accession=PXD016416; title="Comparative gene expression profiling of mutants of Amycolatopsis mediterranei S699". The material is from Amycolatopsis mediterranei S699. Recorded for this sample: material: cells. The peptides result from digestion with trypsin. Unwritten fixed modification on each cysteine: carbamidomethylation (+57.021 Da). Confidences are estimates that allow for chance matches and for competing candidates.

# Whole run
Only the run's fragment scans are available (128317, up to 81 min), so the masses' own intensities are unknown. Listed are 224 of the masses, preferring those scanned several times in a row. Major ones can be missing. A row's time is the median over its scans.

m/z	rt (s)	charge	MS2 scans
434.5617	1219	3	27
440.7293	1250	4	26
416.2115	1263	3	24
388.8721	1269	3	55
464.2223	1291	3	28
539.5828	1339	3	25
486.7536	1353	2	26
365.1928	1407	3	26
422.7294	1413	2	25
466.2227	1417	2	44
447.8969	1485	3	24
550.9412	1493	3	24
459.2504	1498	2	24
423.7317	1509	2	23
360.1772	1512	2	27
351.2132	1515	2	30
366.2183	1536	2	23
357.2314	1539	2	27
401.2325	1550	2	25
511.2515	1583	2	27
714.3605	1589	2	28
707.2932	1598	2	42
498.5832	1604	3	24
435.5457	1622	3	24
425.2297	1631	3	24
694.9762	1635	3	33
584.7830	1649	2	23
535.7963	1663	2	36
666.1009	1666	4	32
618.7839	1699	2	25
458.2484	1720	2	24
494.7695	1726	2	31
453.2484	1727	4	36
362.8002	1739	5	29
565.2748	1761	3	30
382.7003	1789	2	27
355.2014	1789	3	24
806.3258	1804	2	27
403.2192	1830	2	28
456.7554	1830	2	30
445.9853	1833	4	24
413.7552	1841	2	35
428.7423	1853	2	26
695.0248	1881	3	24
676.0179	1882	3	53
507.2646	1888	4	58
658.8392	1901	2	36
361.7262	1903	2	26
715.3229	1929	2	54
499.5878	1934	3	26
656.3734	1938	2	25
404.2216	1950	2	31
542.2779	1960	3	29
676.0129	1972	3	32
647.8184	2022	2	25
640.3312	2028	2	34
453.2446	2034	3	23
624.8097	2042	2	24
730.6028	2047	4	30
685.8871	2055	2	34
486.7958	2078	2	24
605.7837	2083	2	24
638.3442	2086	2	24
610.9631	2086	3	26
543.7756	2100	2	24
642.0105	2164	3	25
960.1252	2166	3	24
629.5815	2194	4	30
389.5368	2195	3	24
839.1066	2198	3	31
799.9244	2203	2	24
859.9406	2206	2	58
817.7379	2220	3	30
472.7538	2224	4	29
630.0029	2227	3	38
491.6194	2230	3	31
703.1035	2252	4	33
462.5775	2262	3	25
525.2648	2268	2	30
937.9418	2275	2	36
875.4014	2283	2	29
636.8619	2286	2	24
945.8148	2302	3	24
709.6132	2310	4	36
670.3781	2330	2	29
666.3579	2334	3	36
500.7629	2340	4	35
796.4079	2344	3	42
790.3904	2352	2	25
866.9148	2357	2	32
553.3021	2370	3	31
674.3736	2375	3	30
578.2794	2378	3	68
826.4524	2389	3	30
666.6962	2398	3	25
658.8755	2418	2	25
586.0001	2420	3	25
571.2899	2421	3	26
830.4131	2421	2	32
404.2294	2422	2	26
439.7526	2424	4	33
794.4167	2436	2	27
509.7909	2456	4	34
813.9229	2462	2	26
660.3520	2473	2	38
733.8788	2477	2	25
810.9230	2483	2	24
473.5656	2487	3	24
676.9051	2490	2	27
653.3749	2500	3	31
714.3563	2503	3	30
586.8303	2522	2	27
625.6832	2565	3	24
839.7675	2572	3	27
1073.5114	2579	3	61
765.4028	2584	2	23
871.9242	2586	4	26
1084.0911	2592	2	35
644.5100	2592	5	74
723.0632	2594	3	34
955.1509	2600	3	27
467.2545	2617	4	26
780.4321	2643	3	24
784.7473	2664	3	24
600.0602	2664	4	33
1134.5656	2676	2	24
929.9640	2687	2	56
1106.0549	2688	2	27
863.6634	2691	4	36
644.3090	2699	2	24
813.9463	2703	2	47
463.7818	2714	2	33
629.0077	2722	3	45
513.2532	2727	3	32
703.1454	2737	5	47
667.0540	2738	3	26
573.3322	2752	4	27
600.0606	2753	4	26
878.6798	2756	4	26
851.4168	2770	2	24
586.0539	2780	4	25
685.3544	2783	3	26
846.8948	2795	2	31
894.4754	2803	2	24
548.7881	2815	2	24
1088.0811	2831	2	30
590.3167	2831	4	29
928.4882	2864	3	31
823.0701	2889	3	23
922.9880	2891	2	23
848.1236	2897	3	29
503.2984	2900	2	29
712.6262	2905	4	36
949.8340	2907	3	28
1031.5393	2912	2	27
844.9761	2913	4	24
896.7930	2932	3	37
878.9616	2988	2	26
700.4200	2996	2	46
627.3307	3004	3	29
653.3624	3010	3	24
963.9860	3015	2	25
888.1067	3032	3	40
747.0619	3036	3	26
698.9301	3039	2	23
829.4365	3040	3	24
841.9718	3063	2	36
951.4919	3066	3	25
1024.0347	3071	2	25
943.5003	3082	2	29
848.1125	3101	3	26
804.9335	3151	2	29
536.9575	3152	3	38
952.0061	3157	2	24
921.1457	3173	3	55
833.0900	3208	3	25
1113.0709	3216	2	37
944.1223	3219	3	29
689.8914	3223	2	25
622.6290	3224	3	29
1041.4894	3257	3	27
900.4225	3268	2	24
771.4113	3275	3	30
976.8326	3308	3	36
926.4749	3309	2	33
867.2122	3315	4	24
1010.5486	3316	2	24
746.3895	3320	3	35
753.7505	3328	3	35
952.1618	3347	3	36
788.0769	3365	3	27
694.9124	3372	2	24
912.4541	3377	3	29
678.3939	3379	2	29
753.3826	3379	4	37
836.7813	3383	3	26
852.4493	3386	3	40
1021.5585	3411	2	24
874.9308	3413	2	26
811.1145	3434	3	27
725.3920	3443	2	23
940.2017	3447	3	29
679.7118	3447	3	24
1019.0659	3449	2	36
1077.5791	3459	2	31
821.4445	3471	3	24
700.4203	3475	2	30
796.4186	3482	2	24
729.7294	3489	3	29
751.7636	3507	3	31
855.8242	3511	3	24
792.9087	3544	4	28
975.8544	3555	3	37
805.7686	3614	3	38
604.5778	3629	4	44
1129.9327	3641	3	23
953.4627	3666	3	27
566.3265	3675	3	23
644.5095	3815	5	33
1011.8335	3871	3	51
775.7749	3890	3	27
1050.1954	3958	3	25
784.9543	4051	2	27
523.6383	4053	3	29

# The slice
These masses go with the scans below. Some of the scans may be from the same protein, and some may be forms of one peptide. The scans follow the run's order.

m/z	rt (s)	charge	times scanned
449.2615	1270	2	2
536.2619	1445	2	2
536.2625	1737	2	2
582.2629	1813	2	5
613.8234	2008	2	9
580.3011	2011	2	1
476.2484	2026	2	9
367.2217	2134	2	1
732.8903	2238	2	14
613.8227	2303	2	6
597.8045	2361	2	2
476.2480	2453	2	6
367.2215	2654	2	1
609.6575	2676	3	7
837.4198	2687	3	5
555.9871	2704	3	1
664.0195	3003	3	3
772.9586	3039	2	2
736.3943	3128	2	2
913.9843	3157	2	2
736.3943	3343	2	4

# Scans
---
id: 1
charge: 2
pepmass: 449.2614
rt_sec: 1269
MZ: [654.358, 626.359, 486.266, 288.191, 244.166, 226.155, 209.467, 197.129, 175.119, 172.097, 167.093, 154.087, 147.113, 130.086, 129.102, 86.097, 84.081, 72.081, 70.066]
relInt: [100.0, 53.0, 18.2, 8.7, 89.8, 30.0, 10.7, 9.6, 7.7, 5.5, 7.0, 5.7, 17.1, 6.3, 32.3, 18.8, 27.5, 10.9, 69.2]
Putative IDs:
#1 RVETPAPK, 90%
Ions assigned:
* 654.36 = b6
* 244.17 = y2
* 70.07 = P immonium
* 626.36 = a6
* 129.10 = y1-H2O
* 226.16 = y2-H2O
* 84.08 = K-NH3 immonium
* 486.27 = b4
* 147.11 = y1
* 72.08 = V immonium
* 130.09 = y1-NH3

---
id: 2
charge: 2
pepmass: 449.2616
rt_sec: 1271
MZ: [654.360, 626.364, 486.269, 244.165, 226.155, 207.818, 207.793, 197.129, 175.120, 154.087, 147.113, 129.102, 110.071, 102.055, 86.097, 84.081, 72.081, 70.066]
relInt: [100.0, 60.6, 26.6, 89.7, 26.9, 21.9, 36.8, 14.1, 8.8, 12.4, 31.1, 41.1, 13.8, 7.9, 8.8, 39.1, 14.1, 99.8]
Same precursor as scan 1 and at about the same time. Shared peaks include scan 1's b4, b6, y1 and y2.
Putative IDs:
#1 RVETPAPK, 90%
Ions assigned:
* 654.36 = b6
* 70.07 = P immonium
* 244.17 = y2
* 626.36 = a6
* 129.10 = y1-H2O
* 84.08 = K-NH3 immonium
* 147.11 = y1
* 226.16 = y2-H2O
* 486.27 = b4
* 72.08 = V immonium
* 102.06 = E immonium

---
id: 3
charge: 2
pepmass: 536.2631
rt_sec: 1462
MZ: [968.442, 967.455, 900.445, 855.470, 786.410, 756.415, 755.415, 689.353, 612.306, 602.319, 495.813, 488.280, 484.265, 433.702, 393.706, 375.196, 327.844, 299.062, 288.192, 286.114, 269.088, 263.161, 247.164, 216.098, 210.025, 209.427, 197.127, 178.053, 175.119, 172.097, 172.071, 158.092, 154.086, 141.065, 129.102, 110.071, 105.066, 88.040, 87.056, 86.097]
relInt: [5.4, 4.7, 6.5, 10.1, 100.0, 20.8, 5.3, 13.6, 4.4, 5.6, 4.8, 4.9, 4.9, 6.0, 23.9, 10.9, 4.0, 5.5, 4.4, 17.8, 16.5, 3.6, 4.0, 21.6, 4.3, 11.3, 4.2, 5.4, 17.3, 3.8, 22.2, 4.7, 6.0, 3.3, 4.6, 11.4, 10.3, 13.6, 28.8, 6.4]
Putative IDs:
#1 NGNPSNLAER, 99%
Ions assigned:
* 786.41 = y7
* 87.06 = a1
* 393.71 = y7++
* 172.07 = b2
* 286.11 = b3
* 175.12 = y1
* 269.09 = b3-NH3
* 689.35 = y6
* 375.20 = y3
* 900.45 = y8
* 86.10 = L/I immonium
* 602.32 = y5
* 488.28 = y4
* 158.09 = y1-NH3

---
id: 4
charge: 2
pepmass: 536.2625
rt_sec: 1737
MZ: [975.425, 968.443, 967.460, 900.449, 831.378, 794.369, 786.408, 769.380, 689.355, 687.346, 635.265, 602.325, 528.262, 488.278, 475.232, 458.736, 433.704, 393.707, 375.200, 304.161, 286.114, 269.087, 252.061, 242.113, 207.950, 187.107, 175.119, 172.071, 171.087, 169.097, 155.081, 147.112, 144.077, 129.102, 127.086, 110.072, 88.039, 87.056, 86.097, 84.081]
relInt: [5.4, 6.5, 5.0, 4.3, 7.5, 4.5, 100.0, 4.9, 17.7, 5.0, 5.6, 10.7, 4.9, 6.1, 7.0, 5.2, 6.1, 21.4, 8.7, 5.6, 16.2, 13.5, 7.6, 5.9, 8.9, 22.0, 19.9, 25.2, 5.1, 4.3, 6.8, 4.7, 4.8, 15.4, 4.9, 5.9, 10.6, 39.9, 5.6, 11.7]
The same precursor as scan 3, but 5 min later. Recurring here: scan 3's y1, y3, y4, y5, y6, y7, y7++ and y8.
Putative IDs:
#1 NGNPSNLAER, 99%
Ions assigned:
* 786.41 = y7
* 87.06 = a1
* 172.07 = b2
* 393.71 = y7++
* 175.12 = y1
* 689.36 = y6
* 286.11 = b3
* 269.09 = b3-NH3
* 602.33 = y5
* 375.20 = y3
* 488.28 = y4
* 304.16 = y2
* 86.10 = L/I immonium
* 769.38 = y7-NH3
* 144.08 = a2
* 900.45 = y8

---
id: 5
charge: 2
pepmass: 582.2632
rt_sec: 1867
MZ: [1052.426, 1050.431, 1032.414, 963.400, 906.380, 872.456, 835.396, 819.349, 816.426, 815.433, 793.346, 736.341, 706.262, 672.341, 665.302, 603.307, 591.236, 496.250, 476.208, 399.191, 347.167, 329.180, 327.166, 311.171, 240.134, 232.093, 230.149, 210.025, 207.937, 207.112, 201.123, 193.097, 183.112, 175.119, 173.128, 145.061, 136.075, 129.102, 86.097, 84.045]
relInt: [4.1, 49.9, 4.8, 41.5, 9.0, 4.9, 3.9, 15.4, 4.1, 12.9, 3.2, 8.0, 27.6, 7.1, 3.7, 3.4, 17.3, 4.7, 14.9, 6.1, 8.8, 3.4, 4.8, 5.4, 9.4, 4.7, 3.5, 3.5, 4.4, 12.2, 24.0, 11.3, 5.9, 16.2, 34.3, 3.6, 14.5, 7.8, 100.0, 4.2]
Putative IDs:
#1 ISGSLDDEGDR, 99%
Ions assigned:
* 86.10 = L/I immonium
* 1050.43 = y10
* 963.40 = y9
* 173.13 = a2
* 706.26 = y6
* 201.12 = b2
* 591.24 = y5
* 175.12 = y1
* 819.35 = y7
* 476.21 = y4
* 240.13 = b3-H2O
* 906.38 = y8
* 347.17 = y3
* 183.11 = b2-H2O
* 1032.41 = y10-H2O
* 327.17 = b4-H2O
* 232.09 = SGS internal
* 84.05 = E-H2O immonium
* 145.06 = SG internal
* 230.15 = a3

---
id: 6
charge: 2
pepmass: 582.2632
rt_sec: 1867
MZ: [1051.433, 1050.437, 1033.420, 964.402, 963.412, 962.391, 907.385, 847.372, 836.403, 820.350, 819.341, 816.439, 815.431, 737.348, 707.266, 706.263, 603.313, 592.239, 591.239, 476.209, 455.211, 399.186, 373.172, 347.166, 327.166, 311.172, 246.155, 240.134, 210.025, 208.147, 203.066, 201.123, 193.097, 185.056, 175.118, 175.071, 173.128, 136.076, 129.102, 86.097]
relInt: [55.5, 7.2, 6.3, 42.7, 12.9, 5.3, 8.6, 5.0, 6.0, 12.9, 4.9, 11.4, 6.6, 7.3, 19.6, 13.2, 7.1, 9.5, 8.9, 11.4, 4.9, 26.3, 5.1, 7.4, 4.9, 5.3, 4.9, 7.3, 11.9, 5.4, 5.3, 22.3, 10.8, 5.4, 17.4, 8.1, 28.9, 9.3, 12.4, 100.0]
The same precursor as scan 5 and at about the same time. Shared peaks include scan 5's y1, y3, y4, y5, y6, y7, y9 and y10.
Putative IDs:
#1 ISGSLDDEGDR, 99%
Ions assigned:
* 86.10 = L/I immonium
* 173.13 = a2
* 201.12 = b2
* 175.12 = y1
* 706.26 = y6
* 963.41 = y9
* 476.21 = y4
* 591.24 = y5
* 347.17 = y3
* 240.13 = b3-H2O
* 1050.44 = y10
* 1033.42 = y10-NH3
* 373.17 = GSLD internal
* 819.34 = y7
* 327.17 = b4-H2O

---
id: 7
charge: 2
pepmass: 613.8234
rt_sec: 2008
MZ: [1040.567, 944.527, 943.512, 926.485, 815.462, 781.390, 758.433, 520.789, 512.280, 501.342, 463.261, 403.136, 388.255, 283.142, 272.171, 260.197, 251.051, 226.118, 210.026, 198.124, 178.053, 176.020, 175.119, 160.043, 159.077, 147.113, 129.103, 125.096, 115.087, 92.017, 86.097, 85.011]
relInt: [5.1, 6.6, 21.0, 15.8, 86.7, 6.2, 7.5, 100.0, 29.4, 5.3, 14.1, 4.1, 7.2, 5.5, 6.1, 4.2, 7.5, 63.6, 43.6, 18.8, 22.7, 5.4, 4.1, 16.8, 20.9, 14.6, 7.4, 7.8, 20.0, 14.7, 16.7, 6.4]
Putative IDs:
#1 DAPQGGAELGAIK, 99%
Ions assigned:
* 520.79 = y11++
* 815.46 = y9
* 226.12 = PQ internal
* 512.28 = y11-NH3++
* 943.51 = y10
* 159.08 = a2
* 198.12 = PQ-CO internal
* 86.10 = L/I immonium
* 926.49 = y10-NH3
* 147.11 = y1
* 463.26 = y10-H2O++
* 758.43 = y8
* 129.10 = y1-H2O
* 388.26 = y4
* 283.14 = PQG internal
* 501.34 = y5
* 1040.57 = y11
* 260.20 = y2

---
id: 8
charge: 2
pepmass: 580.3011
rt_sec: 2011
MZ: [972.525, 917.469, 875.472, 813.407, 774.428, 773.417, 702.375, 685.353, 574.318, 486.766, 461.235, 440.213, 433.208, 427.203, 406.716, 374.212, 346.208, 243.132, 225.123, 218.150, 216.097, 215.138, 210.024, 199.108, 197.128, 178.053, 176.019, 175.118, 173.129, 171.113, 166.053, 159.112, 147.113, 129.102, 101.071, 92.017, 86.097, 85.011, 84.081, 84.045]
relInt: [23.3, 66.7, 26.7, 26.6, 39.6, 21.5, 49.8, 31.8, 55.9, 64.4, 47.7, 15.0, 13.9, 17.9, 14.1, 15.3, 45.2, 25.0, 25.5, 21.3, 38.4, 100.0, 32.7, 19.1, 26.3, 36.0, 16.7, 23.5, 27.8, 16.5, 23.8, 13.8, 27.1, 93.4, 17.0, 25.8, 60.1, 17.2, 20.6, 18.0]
Putative IDs:
#1 ELSQQIDGAAK, 99%
Ions assigned:
* 215.14 = a2
* 129.10 = y1-H2O
* 917.47 = y9
* 86.10 = L/I immonium
* 574.32 = y6
* 702.38 = y7
* 461.24 = y5
* 346.21 = y4
* 216.10 = SQ internal
* 685.35 = y7-NH3
* 147.11 = y1
* 813.41 = y8-NH3
* 225.12 = b2-H2O
* 243.13 = b2
* 218.15 = y2
* 84.08 = K-NH3 immonium
* 84.05 = E-H2O immonium
* 101.07 = Q immonium
* 440.21 = b4-H2O
* 406.72 = y8-H2O++

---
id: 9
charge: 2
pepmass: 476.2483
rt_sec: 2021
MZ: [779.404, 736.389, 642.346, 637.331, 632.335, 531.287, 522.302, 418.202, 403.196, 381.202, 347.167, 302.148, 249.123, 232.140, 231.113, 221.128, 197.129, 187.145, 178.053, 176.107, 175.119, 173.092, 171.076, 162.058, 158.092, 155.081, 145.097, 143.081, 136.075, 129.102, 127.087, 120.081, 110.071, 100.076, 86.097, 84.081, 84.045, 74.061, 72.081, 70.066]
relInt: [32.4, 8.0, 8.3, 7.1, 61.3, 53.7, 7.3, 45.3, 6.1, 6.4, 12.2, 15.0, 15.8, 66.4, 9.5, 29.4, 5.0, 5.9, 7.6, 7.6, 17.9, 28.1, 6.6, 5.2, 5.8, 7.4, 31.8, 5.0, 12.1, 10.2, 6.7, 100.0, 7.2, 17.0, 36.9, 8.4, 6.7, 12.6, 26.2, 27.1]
Putative IDs:
#1 ATFTLADGR, 99%
Ions assigned:
* 120.08 = F immonium
* 232.14 = y2
* 632.34 = y6
* 531.29 = y5
* 418.20 = y4
* 86.10 = L/I immonium
* 779.40 = y7
* 145.10 = a2
* 221.13 = TF-CO internal
* 173.09 = b2
* 175.12 = y1
* 249.12 = TF internal
* 302.15 = b3-H2O
* 74.06 = T immonium
* 347.17 = y3
* 231.11 = TF-H2O internal
* 155.08 = b2-H2O
* 381.20 = y7-H2O++
* 403.20 = b4-H2O
* 158.09 = y1-NH3

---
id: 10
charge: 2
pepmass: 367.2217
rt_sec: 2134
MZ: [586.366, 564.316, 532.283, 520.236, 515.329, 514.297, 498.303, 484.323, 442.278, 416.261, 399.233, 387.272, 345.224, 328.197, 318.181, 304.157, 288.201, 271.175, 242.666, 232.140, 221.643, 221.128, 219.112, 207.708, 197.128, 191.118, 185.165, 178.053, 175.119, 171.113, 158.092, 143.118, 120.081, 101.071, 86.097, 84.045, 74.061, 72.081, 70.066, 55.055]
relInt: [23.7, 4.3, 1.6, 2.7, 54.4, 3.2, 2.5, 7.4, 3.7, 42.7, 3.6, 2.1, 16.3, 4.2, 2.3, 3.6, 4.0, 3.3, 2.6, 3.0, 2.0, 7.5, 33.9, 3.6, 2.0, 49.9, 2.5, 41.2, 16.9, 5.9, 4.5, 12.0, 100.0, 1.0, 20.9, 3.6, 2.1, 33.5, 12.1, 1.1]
Putative IDs:
#1 FAVAGLR, 99%
Ions assigned:
* 120.08 = F immonium
* 515.33 = y5
* 191.12 = a2
* 416.26 = y4
* 219.11 = b2
* 72.08 = V immonium
* 586.37 = y6
* 86.10 = L/I immonium
* 175.12 = y1
* 345.22 = y3
* 143.12 = AV-CO internal
* 171.11 = AV internal
* 158.09 = y1-NH3
* 328.20 = y3-NH3
* 288.20 = y2
* 399.23 = y4-NH3
* 271.18 = y2-NH3
* 498.30 = y5-NH3
* 318.18 = b3

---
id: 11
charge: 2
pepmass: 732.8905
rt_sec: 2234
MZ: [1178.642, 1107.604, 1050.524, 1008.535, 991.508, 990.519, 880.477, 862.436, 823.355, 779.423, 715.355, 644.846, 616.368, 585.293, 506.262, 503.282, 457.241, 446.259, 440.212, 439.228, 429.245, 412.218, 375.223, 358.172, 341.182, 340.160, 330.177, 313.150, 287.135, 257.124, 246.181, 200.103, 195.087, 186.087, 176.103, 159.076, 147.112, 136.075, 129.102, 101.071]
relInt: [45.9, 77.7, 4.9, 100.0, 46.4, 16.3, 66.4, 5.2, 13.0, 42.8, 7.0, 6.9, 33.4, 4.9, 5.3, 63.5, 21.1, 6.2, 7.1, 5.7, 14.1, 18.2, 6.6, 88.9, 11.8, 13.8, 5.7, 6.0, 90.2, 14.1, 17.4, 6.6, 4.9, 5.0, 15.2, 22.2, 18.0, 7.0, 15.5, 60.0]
Putative IDs:
#1 TGQAVQTYIGAEVK, 99%
Ions assigned:
* 1008.54 = y9
* 287.14 = b3
* 358.17 = b4
* 1107.60 = y10
* 880.48 = y8
* 503.28 = y5
* 101.07 = Q immonium
* 991.51 = y9-NH3
* 1178.64 = y11
* 779.42 = y7
* 616.37 = y6
* 159.08 = b2
* 457.24 = b5
* 147.11 = y1
* 246.18 = y2
* 990.52 = y9-H2O
* 129.10 = y1-H2O
* 429.25 = a5
* 257.12 = GQA internal
* 340.16 = b4-H2O
* 440.21 = b5-NH3
* 136.08 = Y immonium
* 644.85 = y12-H2O++
* 200.10 = QA internal
* 375.22 = y3
* 446.26 = y4
* 330.18 = a4
* 439.23 = b5-H2O
* 506.26 = QTYI internal
* 186.09 = GQ internal
* 585.29 = b6

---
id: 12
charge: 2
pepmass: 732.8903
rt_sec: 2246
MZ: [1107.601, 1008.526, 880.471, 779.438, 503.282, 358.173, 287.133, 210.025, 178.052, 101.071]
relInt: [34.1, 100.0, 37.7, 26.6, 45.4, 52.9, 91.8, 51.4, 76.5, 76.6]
The same precursor as scan 11 and at about the same time. Recurring here: that scan's b3, b4, y5, y7, y8, y9 and y10.
Putative IDs:
#1 TGQAVQTYIGAEVK, 90%
Ions assigned:
* 1008.53 = y9
* 287.13 = b3
* 101.07 = Q immonium
* 358.17 = b4
* 503.28 = y5
* 880.47 = y8
* 1107.60 = y10
* 779.44 = y7

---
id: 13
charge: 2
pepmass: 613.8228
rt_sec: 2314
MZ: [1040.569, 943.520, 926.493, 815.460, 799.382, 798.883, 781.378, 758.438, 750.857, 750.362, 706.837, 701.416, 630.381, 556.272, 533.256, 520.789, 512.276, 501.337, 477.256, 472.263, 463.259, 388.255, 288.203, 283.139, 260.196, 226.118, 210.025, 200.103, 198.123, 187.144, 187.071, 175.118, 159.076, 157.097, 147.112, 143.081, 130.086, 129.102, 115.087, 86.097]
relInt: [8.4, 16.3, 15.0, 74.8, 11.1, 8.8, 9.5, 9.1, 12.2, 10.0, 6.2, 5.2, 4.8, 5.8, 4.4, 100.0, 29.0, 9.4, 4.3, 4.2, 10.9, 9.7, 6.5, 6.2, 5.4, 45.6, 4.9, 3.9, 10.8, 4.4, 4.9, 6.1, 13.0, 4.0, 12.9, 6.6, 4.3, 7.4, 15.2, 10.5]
The same precursor as scan 7, but 5 min later. Shared peaks include that scan's y2, y4, y5, y8, y9, y10, y11 and y11++.
Putative IDs:
#1 DAPQGGAELGAIK, 99%
Ions assigned:
* 520.79 = y11++
* 815.46 = y9
* 226.12 = PQ internal
* 512.28 = y11-NH3++
* 943.52 = y10
* 926.49 = y10-NH3
* 159.08 = a2
* 147.11 = y1
* 463.26 = y10-H2O++
* 198.12 = PQ-CO internal
* 86.10 = L/I immonium
* 388.26 = y4
* 501.34 = y5
* 758.44 = y8
* 1040.57 = y11
* 129.10 = y1-H2O
* 283.14 = PQG internal
* 260.20 = y2
* 701.42 = y7
* 187.07 = b2
* 630.38 = y6
* 130.09 = y1-NH3
* 472.26 = y10++

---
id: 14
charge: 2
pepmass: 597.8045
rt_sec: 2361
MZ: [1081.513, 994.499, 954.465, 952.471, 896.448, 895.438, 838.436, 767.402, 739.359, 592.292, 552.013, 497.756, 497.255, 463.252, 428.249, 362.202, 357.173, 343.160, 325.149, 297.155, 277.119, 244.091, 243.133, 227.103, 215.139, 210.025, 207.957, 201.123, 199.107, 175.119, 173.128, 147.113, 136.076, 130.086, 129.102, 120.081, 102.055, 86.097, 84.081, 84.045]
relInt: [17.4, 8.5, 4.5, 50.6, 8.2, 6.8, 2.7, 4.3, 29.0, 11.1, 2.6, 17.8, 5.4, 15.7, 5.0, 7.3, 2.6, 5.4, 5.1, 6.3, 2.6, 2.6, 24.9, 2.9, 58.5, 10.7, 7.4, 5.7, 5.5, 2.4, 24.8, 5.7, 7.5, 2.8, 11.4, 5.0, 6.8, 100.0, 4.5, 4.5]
Putative IDs:
#1 IEGGVFETSGAK, 99%
Ions assigned:
* 86.10 = L/I immonium
* 215.14 = a2
* 952.47 = y10
* 739.36 = y7
* 243.13 = b2
* 1081.51 = y11
* 463.25 = y5
* 129.10 = y1-H2O
* 592.29 = y6
* 362.20 = y4
* 102.06 = E immonium
* 895.44 = y9
* 147.11 = y1
* 201.12 = y2-NH3
* 343.16 = EGGV internal
* 120.08 = F immonium
* 84.05 = E-H2O immonium
* 84.08 = K-NH3 immonium
* 130.09 = y1-NH3
* 838.44 = y8
* 244.09 = EGG internal
* 277.12 = FE internal
* 357.17 = b4

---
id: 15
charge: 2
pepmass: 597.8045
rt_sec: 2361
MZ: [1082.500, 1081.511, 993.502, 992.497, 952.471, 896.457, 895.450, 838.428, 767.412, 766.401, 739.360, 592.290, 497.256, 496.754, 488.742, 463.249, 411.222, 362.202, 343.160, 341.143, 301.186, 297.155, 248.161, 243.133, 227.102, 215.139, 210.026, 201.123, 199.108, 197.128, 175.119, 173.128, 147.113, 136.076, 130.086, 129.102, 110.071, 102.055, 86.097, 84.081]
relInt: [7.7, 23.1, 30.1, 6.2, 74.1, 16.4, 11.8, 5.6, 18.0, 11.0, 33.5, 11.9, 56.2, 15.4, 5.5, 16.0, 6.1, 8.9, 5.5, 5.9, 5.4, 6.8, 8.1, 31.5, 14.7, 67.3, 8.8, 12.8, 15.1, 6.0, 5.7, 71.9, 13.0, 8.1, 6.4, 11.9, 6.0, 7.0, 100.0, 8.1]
The same precursor as scan 14 and at about the same time. The peaks in common include that scan's y4, y5, y6, y7, y8, y9, y10 and y11.
Putative IDs:
#1 IEGGVFETSGAK, 99%
Ions assigned:
* 86.10 = L/I immonium
* 952.47 = y10
* 215.14 = a2
* 739.36 = y7
* 243.13 = b2
* 1081.51 = y11
* 463.25 = y5
* 147.11 = y1
* 201.12 = y2-NH3
* 129.10 = y1-H2O
* 592.29 = y6
* 895.45 = y9
* 362.20 = y4
* 84.08 = K-NH3 immonium
* 102.06 = E immonium
* 130.09 = y1-NH3
* 838.43 = y8
* 343.16 = EGGV internal

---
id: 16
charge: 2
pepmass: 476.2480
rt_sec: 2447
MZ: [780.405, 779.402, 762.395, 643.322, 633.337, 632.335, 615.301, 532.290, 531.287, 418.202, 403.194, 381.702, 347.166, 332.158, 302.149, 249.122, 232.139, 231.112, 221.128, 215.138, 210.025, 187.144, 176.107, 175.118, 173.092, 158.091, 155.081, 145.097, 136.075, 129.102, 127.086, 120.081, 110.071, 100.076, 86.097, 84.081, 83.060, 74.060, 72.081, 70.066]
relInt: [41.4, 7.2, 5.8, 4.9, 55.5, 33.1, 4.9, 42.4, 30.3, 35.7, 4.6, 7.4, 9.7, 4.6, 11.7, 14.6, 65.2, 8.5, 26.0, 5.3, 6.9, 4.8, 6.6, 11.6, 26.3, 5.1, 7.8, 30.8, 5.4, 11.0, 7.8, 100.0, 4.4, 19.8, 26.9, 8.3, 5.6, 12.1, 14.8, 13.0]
The same precursor as scan 9, but 7 min later. Shared peaks include that scan's b2, y1, y2, y3, y4, y5, y6 and y7.
Putative IDs:
#1 ATFTLADGR, 99%
Ions assigned:
* 120.08 = F immonium
* 232.14 = y2
* 418.20 = y4
* 632.34 = y6
* 145.10 = a2
* 531.29 = y5
* 86.10 = L/I immonium
* 173.09 = b2
* 221.13 = TF-CO internal
* 249.12 = TF internal
* 74.06 = T immonium
* 302.15 = b3-H2O
* 175.12 = y1
* 347.17 = y3
* 231.11 = TF-H2O internal
* 155.08 = b2-H2O
* 779.40 = y7
* 215.14 = TL internal
* 158.09 = y1-NH3
* 187.14 = TL-CO internal
* 403.19 = b4-H2O

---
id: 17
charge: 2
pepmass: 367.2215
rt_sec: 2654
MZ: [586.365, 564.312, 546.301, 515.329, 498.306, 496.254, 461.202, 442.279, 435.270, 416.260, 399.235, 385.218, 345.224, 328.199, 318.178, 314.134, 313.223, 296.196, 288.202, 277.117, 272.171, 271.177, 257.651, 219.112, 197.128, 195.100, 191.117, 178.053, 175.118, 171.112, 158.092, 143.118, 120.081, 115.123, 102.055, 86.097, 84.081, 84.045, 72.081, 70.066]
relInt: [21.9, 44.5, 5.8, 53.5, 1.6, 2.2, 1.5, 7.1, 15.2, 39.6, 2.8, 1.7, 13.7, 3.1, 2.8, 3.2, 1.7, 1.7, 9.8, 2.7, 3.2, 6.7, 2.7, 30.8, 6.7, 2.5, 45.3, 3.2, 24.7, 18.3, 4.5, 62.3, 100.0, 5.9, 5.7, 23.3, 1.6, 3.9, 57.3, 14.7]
Same precursor as scan 10, but 9 min later. Recurring here: scan 10's b2, b3, y1, y2, y3, y4, y5 and y6.
Putative IDs:
#1 FAVAGLR, 99%
Ions assigned:
* 120.08 = F immonium
* 143.12 = AV-CO internal
* 72.08 = V immonium
* 515.33 = y5
* 191.12 = a2
* 416.26 = y4
* 219.11 = b2
* 175.12 = y1
* 86.10 = L/I immonium
* 586.37 = y6
* 171.11 = AV internal
* 345.22 = y3
* 288.20 = y2
* 271.18 = y2-NH3
* 158.09 = y1-NH3
* 328.20 = y3-NH3
* 399.24 = y4-NH3
* 318.18 = b3
* 498.31 = y5-NH3

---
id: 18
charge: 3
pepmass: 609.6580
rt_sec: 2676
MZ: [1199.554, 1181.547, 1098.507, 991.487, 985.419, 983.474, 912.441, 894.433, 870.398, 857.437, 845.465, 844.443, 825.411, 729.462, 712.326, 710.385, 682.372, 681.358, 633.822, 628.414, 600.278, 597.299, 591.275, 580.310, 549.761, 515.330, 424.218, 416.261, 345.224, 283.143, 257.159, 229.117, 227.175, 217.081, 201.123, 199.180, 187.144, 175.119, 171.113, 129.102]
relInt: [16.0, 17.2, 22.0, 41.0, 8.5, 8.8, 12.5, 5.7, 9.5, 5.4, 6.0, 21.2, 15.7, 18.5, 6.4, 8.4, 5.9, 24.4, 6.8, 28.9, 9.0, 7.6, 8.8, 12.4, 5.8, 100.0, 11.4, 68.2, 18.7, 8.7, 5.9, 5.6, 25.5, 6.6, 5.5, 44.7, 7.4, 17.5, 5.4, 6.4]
Putative IDs:
#1 IDDRPIDSADTLVAAVR, 99%
Ions assigned:
* 515.33 = y5
* 416.26 = y4
* 628.41 = y6
* 1098.51 = b10
* 345.22 = y3
* 729.46 = y7
* 175.12 = y1
* 1181.55 = b11-H2O
* 1199.55 = b11
* 825.41 = b7
* 912.44 = b8
* 600.28 = b11++
* 591.28 = b11-H2O++
* 983.47 = b9
* 710.39 = b6
* 597.30 = b5
* 217.08 = DT internal
* 257.16 = y2-NH3
* 549.76 = b10++
* 894.43 = b8-H2O
* 229.12 = b2
* 201.12 = a2
* 171.11 = VA internal
* 857.44 = y16++
Further peaks fit a co-eluting peptide: ILFYTGVNYK/2 at m/z 609.33, with b2 227.18, y3 424.22, y5 580.31, y6 681.36, y8 991.49

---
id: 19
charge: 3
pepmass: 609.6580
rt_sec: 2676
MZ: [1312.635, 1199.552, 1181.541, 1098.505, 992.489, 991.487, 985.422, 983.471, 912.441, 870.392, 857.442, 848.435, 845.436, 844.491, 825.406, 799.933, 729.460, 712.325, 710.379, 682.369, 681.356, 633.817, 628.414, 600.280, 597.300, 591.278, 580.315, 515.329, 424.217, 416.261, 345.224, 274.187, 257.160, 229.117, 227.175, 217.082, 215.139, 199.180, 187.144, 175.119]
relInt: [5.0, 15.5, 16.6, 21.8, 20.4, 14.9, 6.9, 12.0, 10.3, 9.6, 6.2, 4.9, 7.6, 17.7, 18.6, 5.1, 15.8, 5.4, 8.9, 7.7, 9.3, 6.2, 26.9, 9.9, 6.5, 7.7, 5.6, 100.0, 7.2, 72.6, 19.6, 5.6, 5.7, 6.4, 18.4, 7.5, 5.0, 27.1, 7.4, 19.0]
The same precursor as scan 18 and at about the same time. Shared peaks include that scan's b11++, y1, y3, y4, y5, y6, y7 and y16++.
Putative IDs:
#1 IDDRPIDSADTLVAAVR, 99%
Ions assigned:
* 515.33 = y5
* 416.26 = y4
* 628.41 = y6
* 1098.51 = b10
* 345.22 = y3
* 175.12 = y1
* 825.41 = b7
* 844.49 = y8
* 1181.54 = b11-H2O
* 729.46 = y7
* 1199.55 = b11
* 983.47 = b9
* 912.44 = b8
* 600.28 = b11++
* 710.38 = b6
* 591.28 = b11-H2O++
* 217.08 = DT internal
* 187.14 = TL-CO internal
* 597.30 = b5
* 229.12 = b2
* 857.44 = y16++
* 257.16 = y2-NH3
* 274.19 = y2
* 799.93 = y15++
* 215.14 = TL internal
* 1312.64 = b12
* 848.44 = y16-H2O++

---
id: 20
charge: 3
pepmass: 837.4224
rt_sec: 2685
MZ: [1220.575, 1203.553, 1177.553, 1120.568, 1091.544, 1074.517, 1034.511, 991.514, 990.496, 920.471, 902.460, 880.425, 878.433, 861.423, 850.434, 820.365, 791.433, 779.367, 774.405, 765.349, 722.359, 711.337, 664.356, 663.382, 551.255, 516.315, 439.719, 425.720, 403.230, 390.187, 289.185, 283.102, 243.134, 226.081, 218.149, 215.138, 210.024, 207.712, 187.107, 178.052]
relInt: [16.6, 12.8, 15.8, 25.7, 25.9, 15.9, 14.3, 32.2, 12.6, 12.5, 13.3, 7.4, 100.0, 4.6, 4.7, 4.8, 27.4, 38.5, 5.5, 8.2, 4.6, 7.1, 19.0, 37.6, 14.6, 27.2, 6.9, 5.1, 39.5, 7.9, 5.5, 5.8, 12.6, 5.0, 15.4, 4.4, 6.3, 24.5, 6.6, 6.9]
Putative IDs: no reliable match

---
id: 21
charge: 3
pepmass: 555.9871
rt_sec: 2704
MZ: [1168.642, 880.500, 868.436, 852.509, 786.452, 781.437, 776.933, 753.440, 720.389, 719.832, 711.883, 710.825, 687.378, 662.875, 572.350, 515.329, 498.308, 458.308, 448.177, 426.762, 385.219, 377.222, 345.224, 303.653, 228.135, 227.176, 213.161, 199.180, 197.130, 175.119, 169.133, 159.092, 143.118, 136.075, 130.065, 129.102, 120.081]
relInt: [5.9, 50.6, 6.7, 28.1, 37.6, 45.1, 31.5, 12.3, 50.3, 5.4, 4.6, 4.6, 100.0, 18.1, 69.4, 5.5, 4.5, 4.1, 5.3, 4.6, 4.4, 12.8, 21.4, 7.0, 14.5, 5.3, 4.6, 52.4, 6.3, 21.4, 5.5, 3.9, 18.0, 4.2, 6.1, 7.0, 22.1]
Putative IDs:
#1 IIDRPWVVDGGLAVR, 99%
Ions assigned:
* 687.38 = y7
* 572.35 = y6
* 199.18 = a2
* 880.50 = b7
* 720.39 = y13++
* 781.44 = b6
* 786.45 = y8
* 776.93 = y14++
* 852.51 = a7
* 175.12 = y1
* 345.22 = y3
* 662.88 = y12++
* 228.14 = GGL internal
* 753.44 = a6
* 1168.64 = y11
* 515.33 = y5
* 227.18 = b2
* 711.88 = y13-NH3++
* 498.31 = b4
* 385.22 = y8-NH3++
* 458.31 = y4
* 159.09 = W immonium

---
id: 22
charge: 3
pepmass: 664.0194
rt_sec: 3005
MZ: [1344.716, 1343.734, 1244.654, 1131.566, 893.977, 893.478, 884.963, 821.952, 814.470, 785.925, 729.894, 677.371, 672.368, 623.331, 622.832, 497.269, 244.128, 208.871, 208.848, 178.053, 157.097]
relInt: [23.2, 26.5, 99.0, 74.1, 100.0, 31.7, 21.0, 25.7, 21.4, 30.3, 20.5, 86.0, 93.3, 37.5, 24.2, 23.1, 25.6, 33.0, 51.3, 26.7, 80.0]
Putative IDs: none found

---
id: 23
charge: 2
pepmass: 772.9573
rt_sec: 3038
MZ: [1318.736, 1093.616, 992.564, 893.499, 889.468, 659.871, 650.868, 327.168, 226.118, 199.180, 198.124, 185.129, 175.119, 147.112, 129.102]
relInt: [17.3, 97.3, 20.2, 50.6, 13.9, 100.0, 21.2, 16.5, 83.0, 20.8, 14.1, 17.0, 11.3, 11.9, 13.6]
Putative IDs:
#1 LIPQTVTQVFTAVK, 90%
Ions assigned:
* 659.87 = y12++
* 1093.62 = y10
* 226.12 = PQ internal
* 893.50 = y8
* 650.87 = y12-H2O++
* 199.18 = a2
* 992.56 = y9
* 1318.74 = y12
* 198.12 = PQ-CO internal
* 129.10 = y1-H2O
* 147.11 = y1

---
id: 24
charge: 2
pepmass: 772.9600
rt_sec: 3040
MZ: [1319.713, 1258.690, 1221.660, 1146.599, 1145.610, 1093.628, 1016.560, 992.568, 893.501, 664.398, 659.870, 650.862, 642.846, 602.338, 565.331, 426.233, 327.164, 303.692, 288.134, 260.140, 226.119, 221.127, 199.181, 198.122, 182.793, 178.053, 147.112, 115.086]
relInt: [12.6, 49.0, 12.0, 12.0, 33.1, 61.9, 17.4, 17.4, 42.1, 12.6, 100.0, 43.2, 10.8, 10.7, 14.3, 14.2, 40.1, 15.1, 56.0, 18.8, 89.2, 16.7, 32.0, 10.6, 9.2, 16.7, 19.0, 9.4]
The same precursor as scan 23 and at about the same time. Recurring here: scan 23's y1, y8, y9, y10 and y12++.
Putative IDs:
#1 LIPQTVTQVFTAVK, 99%
Ions assigned:
* 659.87 = y12++
* 226.12 = PQ internal
* 1093.63 = y10
* 650.86 = y12-H2O++
* 893.50 = y8
* 327.16 = PQT internal
* 199.18 = a2
* 147.11 = y1
* 992.57 = y9
* 565.33 = y5
* 426.23 = PQTV internal
* 664.40 = y6
* 1221.66 = y11
* 602.34 = y11-H2O++
* 198.12 = PQ-CO internal

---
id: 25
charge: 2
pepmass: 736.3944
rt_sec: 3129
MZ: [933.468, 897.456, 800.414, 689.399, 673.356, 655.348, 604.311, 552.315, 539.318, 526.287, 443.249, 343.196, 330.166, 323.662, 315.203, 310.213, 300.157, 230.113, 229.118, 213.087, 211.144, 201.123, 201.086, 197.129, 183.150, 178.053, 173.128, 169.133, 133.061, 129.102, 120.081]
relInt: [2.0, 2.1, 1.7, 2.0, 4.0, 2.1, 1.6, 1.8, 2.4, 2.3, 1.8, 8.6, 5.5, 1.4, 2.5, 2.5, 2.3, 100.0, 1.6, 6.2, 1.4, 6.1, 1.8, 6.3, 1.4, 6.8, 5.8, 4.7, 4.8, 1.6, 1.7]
Putative IDs:
#1 TVELTFGGQPVLPN, 99%
Ions assigned:
* 230.11 = y2
* 343.20 = y3
* 197.13 = PV internal
* 213.09 = y2-NH3
* 201.12 = b2
* 173.13 = a2
* 330.17 = b3
* 133.06 = y1
* 169.13 = PV-CO internal
* 673.36 = b6-H2O
* 310.21 = PVL internal
* 539.32 = y5
* 526.29 = b5-H2O
* 933.47 = b9
* 443.25 = b4
* 120.08 = F immonium
* 229.12 = VE internal
* 183.15 = LP-CO internal
* 211.14 = LP internal

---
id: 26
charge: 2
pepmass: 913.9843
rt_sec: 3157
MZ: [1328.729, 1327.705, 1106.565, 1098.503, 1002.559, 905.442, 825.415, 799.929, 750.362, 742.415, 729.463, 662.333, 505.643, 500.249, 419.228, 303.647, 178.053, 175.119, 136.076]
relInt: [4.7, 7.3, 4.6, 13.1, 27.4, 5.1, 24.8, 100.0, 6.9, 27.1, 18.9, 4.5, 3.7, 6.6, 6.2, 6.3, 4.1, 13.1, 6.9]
Same neutral mass as scan 18, in a different charge state, but 8 min later. The peaks in common include that scan's b7, b10, y1 and y7.
Putative IDs:
#1 IDDRPIDSADTLVAAVR, 90%
Ions assigned:
* 799.93 = y15++
* 1002.56 = y10
* 742.42 = y14++
* 825.42 = b7
* 729.46 = y7
* 175.12 = y1
* 1098.50 = b10
* 1327.71 = y13
* 500.25 = b4

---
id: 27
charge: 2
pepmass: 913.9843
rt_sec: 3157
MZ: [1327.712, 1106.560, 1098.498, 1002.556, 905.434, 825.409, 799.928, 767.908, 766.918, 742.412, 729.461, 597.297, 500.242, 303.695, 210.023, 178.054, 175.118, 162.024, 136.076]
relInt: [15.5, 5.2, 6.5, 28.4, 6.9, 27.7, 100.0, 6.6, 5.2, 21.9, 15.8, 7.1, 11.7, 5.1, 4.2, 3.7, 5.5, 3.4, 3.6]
Same precursor as scan 26 and at about the same time. Shared peaks include that scan's b7, b10, y1, y7, y10, y13, y14++ and y15++.
Putative IDs:
#1 IDDRPIDSADTLVAAVR, 90%
Ions assigned:
* 799.93 = y15++
* 1002.56 = y10
* 825.41 = b7
* 742.41 = y14++
* 729.46 = y7
* 1327.71 = y13
* 500.24 = b4
* 597.30 = b5
* 1098.50 = b10
* 175.12 = y1

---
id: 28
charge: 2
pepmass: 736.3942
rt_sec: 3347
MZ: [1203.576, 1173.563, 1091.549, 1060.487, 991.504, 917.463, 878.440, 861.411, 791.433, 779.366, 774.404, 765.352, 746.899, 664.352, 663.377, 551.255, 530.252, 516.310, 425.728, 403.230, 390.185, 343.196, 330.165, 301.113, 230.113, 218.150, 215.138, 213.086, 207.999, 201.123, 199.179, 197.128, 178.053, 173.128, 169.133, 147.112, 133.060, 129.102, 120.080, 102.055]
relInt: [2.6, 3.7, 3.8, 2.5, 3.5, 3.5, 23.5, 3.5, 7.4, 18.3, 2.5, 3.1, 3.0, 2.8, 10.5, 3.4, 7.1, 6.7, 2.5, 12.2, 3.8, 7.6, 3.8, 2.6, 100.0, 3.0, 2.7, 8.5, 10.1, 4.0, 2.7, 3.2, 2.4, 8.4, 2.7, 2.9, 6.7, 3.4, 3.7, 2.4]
The same precursor as scan 25, but 4 min later. Recurring here: that scan's b2, b3, y1, y2 and y3.
Putative IDs:
#1 TVELTFGGQPVLPN, 90%
Ions assigned:
* 230.11 = y2
* 213.09 = y2-NH3
* 173.13 = a2
* 343.20 = y3
* 133.06 = y1
* 201.12 = b2
* 330.17 = b3
* 120.08 = F immonium
* 197.13 = PV internal
* 169.13 = PV-CO internal
* 215.14 = LT internal
* 102.06 = E immonium

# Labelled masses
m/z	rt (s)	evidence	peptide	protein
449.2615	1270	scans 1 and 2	RVETPAPK	Dihydrolipoamide acetyltransferase component of pyruvate dehydrogenase complex (A0A9R0UCW6)
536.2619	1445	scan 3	NGNPSNLAER	WXG100 family type VII secretion target (A0A9R0U677)
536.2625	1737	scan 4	NGNPSNLAER	WXG100 family type VII secretion target (A0A9R0U677)
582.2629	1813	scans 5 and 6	ISGSLDDEGDR	WXG100 family type VII secretion target (A0A9R0U677)
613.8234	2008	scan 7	DAPQGGAELGAIK	Serine protease PepD (A0A9R0P622)
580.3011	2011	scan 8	ELSQQIDGAAK	WXG100 family type VII secretion target (A0A9R0U677)
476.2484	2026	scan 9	ATFTLADGR	Serine protease PepD (A0A9R0P622)
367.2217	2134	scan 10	FAVAGLR	Dihydrolipoamide acetyltransferase component of pyruvate dehydrogenase complex (A0A9R0UCW6)
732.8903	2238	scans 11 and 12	TGQAVQTYIGAEVK	Serine protease PepD (A0A9R0P622)
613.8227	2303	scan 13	DAPQGGAELGAIK	Serine protease PepD (A0A9R0P622)
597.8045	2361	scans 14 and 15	IEGGVFETSGAK	WXG100 family type VII secretion target (A0A9R0U677)
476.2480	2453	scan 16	ATFTLADGR	Serine protease PepD (A0A9R0P622)
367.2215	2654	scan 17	FAVAGLR	Dihydrolipoamide acetyltransferase component of pyruvate dehydrogenase complex (A0A9R0UCW6)
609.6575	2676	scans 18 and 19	IDDRPIDSADTLVAAVR	Serine protease PepD (A0A9R0P622)
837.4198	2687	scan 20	not assigned	-
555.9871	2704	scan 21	IIDRPWVVDGGLAVR	Dihydrolipoamide acetyltransferase component of pyruvate dehydrogenase complex (A0A9R0UCW6)
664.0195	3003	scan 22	not assigned	-
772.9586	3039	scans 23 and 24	LIPQTVTQVFTAVK	WXG100 family type VII secretion target (A0A9R0U677)
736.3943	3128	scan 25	TVELTFGGQPVLPN	Serine protease PepD (A0A9R0P622)
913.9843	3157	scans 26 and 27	IDDRPIDSADTLVAAVR	Serine protease PepD (A0A9R0P622)
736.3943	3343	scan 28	TVELTFGGQPVLPN	Serine protease PepD (A0A9R0P622)

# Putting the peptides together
- Scans 1, 2, 10, 17 and 21: 3 peptides of Dihydrolipoamide acetyltransferase component of pyruvate dehydrogenase complex (RAM_38890, A0A9R0UCW6). These scans cover residues 109-116, 227-233 and 337-351 of its 391 residues.
- Scans 3, 4, 5, 6, 8, 14, 15, 23 and 24: 5 peptides of WXG100 family type VII secretion target (RAM_03740, A0A9R0U677). These scans cover residues 220-244, 297-306, 808-819 and 822-832 of its 838 residues.
- Scans 7, 9, 11, 12, 13, 16, 18, 19, 25, 26, 27 and 28: 5 peptides of Serine protease PepD (RAM_42775, A0A9R0P622). These scans cover residues 380-406, 425-441 and 449-471 of its 471 residues.